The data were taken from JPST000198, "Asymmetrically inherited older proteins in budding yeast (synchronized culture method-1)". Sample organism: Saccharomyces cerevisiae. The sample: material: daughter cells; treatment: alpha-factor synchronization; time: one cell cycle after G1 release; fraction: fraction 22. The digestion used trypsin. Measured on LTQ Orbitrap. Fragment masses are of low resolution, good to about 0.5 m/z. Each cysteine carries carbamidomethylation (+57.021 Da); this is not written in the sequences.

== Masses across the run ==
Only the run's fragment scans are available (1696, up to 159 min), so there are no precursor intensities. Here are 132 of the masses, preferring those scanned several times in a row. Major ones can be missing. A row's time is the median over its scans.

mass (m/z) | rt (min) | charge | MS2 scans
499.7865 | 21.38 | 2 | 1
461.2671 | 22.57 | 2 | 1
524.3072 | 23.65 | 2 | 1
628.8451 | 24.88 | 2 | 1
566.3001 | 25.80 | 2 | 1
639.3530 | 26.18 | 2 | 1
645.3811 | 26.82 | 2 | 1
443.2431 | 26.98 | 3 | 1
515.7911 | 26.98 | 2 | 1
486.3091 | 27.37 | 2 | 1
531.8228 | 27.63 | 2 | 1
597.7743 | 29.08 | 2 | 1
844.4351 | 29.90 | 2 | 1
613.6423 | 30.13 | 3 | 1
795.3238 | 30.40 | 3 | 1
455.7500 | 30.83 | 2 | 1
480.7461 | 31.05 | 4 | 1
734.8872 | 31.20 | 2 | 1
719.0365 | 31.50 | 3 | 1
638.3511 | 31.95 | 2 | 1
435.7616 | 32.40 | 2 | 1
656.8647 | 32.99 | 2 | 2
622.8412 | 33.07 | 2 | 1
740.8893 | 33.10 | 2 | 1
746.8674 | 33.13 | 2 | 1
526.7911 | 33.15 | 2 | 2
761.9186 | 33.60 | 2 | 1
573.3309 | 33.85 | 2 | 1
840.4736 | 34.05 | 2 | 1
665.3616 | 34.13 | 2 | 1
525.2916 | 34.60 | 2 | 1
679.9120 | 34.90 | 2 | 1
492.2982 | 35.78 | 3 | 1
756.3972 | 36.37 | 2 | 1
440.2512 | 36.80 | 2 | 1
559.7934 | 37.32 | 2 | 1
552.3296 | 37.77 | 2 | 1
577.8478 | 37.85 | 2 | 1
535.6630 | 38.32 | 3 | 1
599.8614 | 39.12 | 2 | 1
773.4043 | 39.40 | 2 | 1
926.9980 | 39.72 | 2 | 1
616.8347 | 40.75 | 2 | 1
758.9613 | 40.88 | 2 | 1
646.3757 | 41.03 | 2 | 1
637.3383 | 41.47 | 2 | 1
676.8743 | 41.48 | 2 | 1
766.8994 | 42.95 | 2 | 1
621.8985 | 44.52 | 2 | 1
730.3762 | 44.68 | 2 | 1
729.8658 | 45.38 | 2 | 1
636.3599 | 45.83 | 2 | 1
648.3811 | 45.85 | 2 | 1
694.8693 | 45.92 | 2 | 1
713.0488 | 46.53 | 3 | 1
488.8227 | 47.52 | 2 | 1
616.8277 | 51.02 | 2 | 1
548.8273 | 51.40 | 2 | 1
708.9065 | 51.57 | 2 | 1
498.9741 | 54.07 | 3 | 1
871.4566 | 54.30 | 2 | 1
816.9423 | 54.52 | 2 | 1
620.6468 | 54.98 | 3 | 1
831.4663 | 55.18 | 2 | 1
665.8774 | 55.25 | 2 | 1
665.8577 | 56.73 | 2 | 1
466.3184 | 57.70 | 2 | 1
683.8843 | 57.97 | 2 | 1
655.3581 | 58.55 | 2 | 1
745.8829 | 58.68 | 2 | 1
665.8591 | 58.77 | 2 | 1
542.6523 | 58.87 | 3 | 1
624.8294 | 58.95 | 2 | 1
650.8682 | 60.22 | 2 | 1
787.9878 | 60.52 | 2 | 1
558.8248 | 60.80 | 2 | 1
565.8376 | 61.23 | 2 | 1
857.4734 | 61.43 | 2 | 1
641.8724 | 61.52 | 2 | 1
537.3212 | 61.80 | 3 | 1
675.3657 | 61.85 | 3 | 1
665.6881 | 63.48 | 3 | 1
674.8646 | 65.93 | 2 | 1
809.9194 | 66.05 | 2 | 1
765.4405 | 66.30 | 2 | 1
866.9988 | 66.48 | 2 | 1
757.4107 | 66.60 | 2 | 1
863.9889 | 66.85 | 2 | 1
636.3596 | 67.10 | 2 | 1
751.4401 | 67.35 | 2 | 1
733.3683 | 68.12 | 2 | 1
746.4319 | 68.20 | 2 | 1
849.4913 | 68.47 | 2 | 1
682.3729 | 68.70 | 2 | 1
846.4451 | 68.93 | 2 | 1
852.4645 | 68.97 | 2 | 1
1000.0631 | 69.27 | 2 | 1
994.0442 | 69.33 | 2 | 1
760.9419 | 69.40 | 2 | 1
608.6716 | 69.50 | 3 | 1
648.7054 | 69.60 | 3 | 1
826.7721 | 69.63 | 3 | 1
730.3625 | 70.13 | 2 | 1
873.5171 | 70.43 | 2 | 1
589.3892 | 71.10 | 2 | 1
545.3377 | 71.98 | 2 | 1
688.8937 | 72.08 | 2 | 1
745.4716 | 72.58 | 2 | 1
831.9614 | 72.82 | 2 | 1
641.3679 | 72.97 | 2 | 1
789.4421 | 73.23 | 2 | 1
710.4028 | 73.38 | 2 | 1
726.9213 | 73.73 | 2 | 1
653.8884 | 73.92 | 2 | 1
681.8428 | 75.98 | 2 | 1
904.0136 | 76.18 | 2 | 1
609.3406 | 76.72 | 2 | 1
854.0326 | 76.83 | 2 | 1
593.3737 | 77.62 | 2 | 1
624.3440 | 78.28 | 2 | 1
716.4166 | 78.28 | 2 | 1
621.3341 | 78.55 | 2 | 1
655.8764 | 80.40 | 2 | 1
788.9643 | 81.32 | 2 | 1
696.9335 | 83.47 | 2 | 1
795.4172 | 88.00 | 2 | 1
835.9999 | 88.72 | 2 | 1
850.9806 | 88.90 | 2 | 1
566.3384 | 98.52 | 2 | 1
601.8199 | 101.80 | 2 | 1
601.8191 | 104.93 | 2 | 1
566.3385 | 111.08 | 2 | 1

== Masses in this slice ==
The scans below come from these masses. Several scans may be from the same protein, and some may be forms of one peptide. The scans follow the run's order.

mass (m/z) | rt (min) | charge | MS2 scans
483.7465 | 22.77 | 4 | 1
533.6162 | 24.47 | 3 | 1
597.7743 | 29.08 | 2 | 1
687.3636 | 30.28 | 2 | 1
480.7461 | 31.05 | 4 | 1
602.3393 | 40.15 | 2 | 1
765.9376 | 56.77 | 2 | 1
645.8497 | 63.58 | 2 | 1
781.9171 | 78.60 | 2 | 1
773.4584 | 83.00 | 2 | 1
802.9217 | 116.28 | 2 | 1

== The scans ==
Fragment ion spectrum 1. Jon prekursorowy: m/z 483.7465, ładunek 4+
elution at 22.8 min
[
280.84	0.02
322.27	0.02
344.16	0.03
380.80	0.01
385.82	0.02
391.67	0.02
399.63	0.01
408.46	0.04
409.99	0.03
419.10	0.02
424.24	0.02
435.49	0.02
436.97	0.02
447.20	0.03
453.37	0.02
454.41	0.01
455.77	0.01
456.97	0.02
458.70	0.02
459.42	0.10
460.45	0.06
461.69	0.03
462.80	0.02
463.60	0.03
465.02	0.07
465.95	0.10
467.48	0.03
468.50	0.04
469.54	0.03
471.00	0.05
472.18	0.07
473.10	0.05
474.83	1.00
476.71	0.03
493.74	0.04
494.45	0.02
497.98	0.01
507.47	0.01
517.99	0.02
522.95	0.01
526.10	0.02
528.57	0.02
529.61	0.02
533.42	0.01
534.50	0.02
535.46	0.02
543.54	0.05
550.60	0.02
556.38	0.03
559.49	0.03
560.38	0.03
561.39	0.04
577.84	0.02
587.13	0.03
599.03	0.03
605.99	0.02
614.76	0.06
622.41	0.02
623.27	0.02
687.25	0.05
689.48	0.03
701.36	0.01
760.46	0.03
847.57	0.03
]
What each peak is: y3 = 459.42; y10++ = 559.49; y5 = 689.48; y6 = 760.46; y7 = 847.57
Top hit: HKGHAGVQGNVSAETHFR (confidence 0.99)
From: BolA-like protein 1 (BOL1, Q3E793)

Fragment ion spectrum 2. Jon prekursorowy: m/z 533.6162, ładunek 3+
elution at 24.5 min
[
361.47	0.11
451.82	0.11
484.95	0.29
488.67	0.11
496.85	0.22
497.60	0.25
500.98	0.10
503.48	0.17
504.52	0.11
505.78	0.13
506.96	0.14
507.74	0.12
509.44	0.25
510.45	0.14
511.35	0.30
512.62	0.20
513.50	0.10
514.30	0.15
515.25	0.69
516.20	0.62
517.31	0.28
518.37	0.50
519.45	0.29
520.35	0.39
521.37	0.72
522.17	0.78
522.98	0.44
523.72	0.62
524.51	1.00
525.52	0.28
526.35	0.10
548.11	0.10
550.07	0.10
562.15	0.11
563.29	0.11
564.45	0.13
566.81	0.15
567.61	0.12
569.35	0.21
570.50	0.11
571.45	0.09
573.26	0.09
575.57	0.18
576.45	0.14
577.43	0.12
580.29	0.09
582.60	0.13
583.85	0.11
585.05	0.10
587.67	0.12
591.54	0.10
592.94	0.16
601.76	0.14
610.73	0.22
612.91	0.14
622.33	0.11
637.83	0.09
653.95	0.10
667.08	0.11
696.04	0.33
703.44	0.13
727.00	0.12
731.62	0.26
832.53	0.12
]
What each peak is: b9++ = 505.78; b5 = 569.35; y11++ = 622.33; y12++ = 696.04; y6 = 703.44; b13++ = 727.00; y13++ = 731.62; y7 = 832.53
Top hit: HAFVNPTENSQVKK (confidence 0.99)
From: Protein SPA2 (SPA2, P23201)

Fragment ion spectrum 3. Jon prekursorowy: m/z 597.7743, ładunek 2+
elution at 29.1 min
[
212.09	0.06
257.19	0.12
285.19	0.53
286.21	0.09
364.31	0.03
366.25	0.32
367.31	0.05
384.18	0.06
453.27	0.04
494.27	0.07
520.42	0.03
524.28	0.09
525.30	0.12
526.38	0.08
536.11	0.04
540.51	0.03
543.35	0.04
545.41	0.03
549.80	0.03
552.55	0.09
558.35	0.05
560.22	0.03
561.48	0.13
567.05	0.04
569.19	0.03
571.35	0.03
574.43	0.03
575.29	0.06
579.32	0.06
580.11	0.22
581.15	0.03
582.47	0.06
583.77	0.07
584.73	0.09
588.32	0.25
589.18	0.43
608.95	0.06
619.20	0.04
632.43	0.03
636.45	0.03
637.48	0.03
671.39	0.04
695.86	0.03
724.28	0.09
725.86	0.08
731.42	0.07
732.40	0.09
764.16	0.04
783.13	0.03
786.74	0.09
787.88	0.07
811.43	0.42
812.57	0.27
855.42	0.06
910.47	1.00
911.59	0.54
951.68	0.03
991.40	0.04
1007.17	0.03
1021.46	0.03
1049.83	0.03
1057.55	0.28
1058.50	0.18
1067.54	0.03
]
What each peak is: a2 = 257.19; b2 = 285.19; y3 = 364.31; b3-H2O = 366.25; b3-H2O isotope = 367.31; b3 = 384.18; b4-H2O = 453.27; y4 = 524.28; b5 = 558.35; prec-H2O++ = 589.18; y5 = 637.48; b6 = 671.39; y6 = 724.28; y7 = 811.43; y7 isotope = 812.57; y8 = 910.47; y8 isotope = 911.59; b8 = 991.40; y9 = 1057.55; y9 isotope = 1058.50
Top hit: HFVSSICCGK (confidence 0.99)
From: tRNA (guanine-N(7)-)-methyltransferase non-catalytic subunit TRM82 (TRM82, Q03774)

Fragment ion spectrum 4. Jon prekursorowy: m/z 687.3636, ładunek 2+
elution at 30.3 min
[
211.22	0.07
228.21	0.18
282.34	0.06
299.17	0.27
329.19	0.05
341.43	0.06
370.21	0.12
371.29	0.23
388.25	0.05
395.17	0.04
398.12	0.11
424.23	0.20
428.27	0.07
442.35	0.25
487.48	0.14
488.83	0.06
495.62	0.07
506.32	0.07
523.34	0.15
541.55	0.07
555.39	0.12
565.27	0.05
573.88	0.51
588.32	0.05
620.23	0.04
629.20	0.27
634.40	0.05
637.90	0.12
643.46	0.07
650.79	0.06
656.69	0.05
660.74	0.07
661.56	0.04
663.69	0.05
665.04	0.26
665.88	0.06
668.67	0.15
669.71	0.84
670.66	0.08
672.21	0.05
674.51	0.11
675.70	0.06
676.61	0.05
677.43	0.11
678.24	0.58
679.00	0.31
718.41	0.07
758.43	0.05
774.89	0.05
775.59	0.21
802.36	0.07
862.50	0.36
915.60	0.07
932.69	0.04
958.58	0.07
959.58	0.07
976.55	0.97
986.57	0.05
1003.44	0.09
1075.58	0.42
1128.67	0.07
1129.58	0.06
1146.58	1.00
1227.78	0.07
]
What each peak is: b2-NH3 = 211.22; b2 = 228.21; b3-NH3 = 282.34; b3 = 299.17; a4 = 370.21; y3 = 371.29; y7++ = 388.25; b4 = 398.12; y4-H2O = 424.23; y4 = 442.35; y9++ = 488.83; y5 = 555.39; y11++ = 573.88; y12++ = 637.90; prec-H2O++ = 678.24; y6 = 718.41; y7-NH3 = 758.43; y7 = 775.59; b8-NH3 = 802.36; y8 = 862.50; b9-NH3 = 915.60; b9 = 932.69; y9-H2O = 958.58; y9-NH3 = 959.58; y9 = 976.55; b10-NH3 = 986.57; b10 = 1003.44; y10 = 1075.58; y11-H2O = 1128.67; y11 = 1146.58; b12 = 1227.78
Top hit: VQAVNSGYIASHK (confidence 0.99)
From: Pyruvate kinase 2 (PYK2, P52489)

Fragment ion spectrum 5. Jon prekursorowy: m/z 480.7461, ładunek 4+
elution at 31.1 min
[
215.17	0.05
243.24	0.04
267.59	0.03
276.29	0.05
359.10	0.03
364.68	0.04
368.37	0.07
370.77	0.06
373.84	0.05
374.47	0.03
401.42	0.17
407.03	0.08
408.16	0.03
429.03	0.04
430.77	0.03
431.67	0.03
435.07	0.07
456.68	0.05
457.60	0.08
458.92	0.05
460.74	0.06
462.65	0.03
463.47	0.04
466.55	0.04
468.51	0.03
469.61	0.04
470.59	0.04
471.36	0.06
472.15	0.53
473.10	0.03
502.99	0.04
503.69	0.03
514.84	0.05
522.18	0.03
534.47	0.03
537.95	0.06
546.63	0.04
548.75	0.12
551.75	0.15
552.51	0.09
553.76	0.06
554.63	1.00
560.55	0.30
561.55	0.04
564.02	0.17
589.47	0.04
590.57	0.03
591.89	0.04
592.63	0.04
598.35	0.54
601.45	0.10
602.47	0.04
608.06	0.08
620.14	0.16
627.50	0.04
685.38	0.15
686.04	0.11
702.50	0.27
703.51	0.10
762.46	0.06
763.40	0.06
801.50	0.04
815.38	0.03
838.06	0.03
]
What each peak is: y15+++ = 554.63; b10++ = 560.55; y16+++ = 598.35; y5 = 601.45; y5 isotope = 602.47; y11++ = 620.14; y12++ or y6-NH3 = 685.38; y6 = 702.50; y6 isotope = 703.51; y7 = 801.50
Top hit: KMPGHMGNEHVTIQNVK (confidence 0.99)
From: Large ribosomal subunit protein uL3m (MRPL9, P31334)

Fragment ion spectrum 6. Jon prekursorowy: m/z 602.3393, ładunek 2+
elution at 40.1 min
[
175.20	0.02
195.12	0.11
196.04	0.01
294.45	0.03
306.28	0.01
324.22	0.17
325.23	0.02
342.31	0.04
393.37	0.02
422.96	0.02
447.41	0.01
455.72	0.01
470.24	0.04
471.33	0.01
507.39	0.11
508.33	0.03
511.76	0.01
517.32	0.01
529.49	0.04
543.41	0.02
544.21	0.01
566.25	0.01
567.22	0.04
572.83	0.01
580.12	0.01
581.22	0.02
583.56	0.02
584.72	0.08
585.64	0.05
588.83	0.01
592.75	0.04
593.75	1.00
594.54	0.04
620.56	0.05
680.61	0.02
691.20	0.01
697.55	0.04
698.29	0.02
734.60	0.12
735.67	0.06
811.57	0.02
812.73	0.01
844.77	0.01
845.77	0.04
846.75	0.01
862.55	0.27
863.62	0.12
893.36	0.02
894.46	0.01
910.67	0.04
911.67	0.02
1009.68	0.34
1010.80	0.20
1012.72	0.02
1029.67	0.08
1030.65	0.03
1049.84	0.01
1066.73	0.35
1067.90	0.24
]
What each peak is: b2 = 195.12; y2 = 294.45; b3-H2O = 324.22; b3 = 342.31; b4 = 470.24; b4 isotope = 471.33; y4 = 507.39; y4 isotope = 508.33; b5-NH3 = 567.22; prec-H2O++ = 593.75; y5 = 620.56; b6 = 697.55; y6 = 734.60; y6 isotope = 735.67; y7 = 862.55; y7 isotope = 863.62; b8 = 910.67; b8 isotope = 911.67; y8 = 1009.68; y8 isotope = 1010.80; y9 = 1066.73; y9 isotope = 1067.90
Top hit: HGFQNINVLR[+6.0201] (confidence 0.99)
From: tRNA (guanine-N(7)-)-methyltransferase (TRM8, Q12009)

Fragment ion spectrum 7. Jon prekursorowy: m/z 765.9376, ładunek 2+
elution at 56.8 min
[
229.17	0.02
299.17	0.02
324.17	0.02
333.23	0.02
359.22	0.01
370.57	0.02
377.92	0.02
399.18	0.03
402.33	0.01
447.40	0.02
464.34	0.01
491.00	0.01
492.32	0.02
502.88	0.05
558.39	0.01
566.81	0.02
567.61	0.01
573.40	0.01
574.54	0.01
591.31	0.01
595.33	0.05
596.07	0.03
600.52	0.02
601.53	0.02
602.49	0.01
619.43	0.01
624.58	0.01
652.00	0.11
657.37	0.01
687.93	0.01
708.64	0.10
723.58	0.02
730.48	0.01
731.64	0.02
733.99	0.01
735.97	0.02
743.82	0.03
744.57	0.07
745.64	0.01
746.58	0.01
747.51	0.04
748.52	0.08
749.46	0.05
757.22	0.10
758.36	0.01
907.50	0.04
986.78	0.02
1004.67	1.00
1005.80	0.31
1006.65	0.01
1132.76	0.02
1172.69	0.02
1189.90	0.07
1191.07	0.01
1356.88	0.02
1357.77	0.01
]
What each peak is: b2 = 229.17; b4 = 399.18; y9++ = 502.88; y10++ = 566.81; y11++ = 595.33; y5 = 600.52; y12++ = 652.00; y13++ = 708.64; y7 = 744.57; y7 isotope = 745.64; prec-H2O++ = 757.22; y8 = 907.50; y9 = 1004.67; y9 isotope = 1005.80; y10 = 1132.76; y11 = 1189.90; y11 isotope = 1191.07; b13 = 1356.88; b13 isotope = 1357.77
Top hit: DIIGKPYGSQIAIR (confidence 0.99)
From: tRNA (adenine(58)-N(1))-methyltransferase catalytic subunit TRM61 (GCD14, P46959)

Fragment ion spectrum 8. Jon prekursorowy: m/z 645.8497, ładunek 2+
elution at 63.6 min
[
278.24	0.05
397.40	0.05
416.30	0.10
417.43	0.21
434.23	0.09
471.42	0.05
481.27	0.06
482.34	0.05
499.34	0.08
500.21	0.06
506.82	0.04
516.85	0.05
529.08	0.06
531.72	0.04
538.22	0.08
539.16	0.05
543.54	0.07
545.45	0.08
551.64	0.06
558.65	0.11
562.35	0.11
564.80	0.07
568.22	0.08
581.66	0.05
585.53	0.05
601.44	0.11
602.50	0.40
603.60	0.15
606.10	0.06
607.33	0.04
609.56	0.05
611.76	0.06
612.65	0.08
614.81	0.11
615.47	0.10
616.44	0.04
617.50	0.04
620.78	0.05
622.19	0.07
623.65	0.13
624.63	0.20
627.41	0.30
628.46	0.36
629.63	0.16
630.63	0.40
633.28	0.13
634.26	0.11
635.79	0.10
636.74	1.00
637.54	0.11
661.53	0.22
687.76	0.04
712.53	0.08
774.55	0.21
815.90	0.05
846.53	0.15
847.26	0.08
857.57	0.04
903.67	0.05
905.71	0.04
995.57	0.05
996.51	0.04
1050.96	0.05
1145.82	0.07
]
What each peak is: y2 = 278.24; y4-H2O = 416.30; y4-NH3 = 417.43; y4 = 434.23; b5-H2O = 499.34; y5-NH3 = 545.45; y5 = 562.35; b6 = 630.63; prec-H2O++ = 636.74; y6 = 661.53; b7-NH3 = 712.53; y7 = 774.55; b8 = 857.57; y8 = 905.71; b10-H2O = 995.57
Top hit: LGTNMIVQGVMK (confidence 0.99)
From: YAP1-binding protein 1 (YBP1, P38315)

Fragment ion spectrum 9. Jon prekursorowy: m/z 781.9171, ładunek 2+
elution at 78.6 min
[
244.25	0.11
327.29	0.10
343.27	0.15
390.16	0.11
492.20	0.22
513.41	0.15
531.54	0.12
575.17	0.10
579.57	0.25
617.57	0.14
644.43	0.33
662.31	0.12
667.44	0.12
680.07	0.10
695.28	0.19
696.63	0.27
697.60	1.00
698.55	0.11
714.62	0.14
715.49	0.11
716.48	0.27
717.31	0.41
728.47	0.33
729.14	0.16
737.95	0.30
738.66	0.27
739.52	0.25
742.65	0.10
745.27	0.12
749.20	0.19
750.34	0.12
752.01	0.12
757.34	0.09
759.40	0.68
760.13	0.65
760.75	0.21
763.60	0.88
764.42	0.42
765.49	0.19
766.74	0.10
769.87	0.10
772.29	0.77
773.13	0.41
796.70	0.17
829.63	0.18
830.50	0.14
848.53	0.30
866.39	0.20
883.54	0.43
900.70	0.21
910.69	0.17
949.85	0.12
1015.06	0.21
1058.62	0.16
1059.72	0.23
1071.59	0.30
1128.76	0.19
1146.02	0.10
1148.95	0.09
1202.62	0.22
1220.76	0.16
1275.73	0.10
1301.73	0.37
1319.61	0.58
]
What each peak is: y2 = 244.25; y3 = 343.27; b5 = 492.20; y5 = 513.41; b7-H2O = 662.31; y7 = 697.60; y7 isotope = 698.55; y15++ = 738.66; b9 = 866.39; y9 = 883.54; y11 = 1071.59; b13-H2O = 1202.62; y13 = 1275.73; b14-H2O = 1301.73; b14 = 1319.61
Top hit: SSIFGGMSVPSAVVPK (confidence 0.99)
From: Helicase SEN1 (SEN1, Q00416)

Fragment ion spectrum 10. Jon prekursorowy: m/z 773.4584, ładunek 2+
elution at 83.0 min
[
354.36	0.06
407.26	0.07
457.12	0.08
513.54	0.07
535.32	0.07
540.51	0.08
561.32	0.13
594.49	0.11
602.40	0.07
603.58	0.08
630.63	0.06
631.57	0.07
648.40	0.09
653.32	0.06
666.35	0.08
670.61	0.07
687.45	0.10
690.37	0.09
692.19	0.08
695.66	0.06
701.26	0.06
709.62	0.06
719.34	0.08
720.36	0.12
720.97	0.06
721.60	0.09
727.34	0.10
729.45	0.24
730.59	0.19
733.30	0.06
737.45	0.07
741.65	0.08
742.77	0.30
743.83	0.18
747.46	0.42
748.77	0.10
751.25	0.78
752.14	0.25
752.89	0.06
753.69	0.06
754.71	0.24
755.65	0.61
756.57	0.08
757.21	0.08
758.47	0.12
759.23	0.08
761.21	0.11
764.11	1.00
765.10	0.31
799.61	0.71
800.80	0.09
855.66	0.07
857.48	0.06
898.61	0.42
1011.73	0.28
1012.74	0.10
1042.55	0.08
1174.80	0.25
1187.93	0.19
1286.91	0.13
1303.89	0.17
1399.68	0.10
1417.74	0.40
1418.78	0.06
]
What each peak is: b3-H2O = 354.36; b4 = 535.32; y5 = 603.58; b5 = 648.40; y12++ = 709.62; b6-H2O = 729.45; b6 = 747.46; prec-H2O++ = 764.11; y7 = 799.61; y7 isotope = 800.80; y8 = 898.61; y9 = 1011.73; y9 isotope = 1012.74; b9 = 1042.55; y10 = 1174.80; b11 = 1286.91; y11 = 1303.89; y12 = 1417.74; y12 isotope = 1418.78
Top hit: KNEYLVPVVMILK (confidence 0.99)
From: DNA-directed RNA polymerase I subunit RPA135 (RPA135, P22138)

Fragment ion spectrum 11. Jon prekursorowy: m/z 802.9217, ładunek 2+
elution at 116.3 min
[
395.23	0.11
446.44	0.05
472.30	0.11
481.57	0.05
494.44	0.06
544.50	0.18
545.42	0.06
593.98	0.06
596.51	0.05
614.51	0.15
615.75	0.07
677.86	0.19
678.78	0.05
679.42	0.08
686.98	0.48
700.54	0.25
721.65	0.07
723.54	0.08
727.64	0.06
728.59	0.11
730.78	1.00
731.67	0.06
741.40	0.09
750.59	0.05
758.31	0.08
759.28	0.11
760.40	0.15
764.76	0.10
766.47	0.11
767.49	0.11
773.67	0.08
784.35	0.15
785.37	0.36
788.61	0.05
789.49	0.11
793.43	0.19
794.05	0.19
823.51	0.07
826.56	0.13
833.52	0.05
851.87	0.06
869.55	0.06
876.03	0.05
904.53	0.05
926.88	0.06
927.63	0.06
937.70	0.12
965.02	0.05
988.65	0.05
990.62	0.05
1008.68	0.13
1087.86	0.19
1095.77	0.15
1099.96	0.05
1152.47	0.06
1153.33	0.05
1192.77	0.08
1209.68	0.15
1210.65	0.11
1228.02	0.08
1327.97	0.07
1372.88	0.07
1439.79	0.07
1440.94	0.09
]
What each peak is: no ion series assigned
Top hit: none found

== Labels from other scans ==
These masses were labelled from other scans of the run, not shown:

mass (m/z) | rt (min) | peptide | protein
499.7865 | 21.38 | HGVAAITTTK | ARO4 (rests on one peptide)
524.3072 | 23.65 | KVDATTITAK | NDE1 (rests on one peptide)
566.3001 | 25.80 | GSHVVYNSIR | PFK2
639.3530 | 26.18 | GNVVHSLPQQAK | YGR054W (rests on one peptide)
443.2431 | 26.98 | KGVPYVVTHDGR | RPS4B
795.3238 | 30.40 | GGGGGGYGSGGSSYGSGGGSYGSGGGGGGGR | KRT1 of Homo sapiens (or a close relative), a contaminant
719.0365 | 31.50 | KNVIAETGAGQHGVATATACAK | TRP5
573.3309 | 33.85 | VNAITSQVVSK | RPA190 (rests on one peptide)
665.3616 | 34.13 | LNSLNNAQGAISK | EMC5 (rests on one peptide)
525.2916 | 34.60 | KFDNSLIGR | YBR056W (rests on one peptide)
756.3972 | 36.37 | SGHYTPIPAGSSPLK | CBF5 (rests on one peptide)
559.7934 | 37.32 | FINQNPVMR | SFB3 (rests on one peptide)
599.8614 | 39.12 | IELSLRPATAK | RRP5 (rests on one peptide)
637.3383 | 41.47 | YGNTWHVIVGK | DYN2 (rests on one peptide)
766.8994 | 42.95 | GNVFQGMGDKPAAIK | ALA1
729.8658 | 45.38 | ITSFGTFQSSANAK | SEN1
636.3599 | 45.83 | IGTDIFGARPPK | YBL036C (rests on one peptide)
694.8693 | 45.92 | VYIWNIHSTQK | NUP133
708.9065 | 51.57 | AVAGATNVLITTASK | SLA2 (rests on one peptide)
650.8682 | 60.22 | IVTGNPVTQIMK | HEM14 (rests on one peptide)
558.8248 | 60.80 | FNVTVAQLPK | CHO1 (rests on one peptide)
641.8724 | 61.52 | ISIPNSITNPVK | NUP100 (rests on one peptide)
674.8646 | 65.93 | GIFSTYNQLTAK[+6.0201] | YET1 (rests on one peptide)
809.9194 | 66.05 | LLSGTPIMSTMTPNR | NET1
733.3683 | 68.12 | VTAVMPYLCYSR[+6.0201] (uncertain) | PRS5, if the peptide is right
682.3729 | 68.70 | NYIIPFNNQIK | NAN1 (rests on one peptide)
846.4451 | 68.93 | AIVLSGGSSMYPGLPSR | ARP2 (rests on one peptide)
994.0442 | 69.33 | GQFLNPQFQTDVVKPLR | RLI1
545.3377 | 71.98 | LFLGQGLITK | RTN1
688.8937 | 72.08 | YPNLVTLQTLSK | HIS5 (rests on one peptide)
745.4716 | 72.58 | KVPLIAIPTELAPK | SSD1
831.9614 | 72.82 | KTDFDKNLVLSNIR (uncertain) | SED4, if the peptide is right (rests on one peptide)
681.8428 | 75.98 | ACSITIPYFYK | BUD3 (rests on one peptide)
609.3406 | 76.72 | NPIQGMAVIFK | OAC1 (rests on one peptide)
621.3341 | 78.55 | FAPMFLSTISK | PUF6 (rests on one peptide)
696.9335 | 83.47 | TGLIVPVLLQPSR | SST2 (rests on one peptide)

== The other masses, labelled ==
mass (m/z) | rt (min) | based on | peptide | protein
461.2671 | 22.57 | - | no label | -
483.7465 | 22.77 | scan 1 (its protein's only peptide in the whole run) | HKGHAGVQGNVSAETHFR | BOL1 (rests on one peptide)
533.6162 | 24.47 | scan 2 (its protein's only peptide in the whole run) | HAFVNPTENSQVKK | SPA2 (rests on one peptide)
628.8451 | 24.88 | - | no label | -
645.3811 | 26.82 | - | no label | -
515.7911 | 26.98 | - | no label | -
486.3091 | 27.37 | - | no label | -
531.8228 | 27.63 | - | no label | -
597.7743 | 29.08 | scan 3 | HFVSSICCGK | TRM82
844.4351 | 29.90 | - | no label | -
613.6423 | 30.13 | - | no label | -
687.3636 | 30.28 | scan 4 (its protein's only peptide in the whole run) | VQAVNSGYIASHK | PYK2 (rests on one peptide)
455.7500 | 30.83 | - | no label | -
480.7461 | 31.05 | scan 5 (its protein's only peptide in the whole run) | KMPGHMGNEHVTIQNVK | MRPL9 (rests on one peptide)
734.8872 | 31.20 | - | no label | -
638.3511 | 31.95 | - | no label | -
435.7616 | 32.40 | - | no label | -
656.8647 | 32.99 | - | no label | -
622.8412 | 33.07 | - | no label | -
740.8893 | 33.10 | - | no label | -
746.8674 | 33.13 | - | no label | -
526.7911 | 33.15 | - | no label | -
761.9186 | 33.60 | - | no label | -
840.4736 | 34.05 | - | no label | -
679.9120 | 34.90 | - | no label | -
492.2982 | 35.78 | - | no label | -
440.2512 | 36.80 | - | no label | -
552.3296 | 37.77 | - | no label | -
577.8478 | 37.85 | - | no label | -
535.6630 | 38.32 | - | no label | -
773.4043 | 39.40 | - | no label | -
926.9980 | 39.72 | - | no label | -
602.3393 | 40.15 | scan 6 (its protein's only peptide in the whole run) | HGFQNINVLR[+6.0201] | TRM8 (rests on one peptide)
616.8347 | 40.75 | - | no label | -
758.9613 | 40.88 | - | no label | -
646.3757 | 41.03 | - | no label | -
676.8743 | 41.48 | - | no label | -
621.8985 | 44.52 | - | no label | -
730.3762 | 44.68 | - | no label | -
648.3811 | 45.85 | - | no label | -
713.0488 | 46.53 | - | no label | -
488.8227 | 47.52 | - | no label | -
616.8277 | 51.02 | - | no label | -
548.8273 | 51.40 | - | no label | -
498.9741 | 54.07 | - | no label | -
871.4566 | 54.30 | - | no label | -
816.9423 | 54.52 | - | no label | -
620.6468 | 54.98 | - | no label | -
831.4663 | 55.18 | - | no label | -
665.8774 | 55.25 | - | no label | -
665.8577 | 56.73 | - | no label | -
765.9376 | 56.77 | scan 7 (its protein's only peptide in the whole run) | DIIGKPYGSQIAIR | GCD14 (rests on one peptide)
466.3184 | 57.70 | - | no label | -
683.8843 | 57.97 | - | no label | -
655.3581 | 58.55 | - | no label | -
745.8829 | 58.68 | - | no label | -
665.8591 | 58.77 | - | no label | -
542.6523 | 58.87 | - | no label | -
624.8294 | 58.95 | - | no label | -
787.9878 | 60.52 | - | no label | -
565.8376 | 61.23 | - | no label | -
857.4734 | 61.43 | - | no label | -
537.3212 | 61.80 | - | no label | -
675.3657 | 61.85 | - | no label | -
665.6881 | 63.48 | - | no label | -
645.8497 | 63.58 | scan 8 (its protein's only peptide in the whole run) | LGTNMIVQGVMK | YBP1 (rests on one peptide)
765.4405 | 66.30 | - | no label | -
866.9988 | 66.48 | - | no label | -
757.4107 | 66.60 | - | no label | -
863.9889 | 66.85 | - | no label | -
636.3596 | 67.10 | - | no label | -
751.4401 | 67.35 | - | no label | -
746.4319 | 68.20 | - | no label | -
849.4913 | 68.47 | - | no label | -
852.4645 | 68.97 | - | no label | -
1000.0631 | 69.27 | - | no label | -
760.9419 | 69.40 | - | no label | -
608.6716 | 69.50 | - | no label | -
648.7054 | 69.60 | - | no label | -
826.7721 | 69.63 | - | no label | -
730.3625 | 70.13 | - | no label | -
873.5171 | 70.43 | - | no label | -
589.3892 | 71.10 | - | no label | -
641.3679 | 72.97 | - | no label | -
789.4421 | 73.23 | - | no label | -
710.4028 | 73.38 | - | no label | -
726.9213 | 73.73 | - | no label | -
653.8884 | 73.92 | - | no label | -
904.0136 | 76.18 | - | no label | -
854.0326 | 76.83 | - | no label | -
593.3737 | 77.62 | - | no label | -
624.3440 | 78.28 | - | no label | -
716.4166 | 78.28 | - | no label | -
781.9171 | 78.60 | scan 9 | SSIFGGMSVPSAVVPK | SEN1
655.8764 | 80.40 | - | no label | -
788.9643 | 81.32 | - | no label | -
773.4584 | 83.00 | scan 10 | KNEYLVPVVMILK | RPA135
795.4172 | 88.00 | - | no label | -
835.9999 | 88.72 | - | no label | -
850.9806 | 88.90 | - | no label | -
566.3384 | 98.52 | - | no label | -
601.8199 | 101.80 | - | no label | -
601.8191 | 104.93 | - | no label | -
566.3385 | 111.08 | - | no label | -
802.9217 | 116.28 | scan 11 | no label | -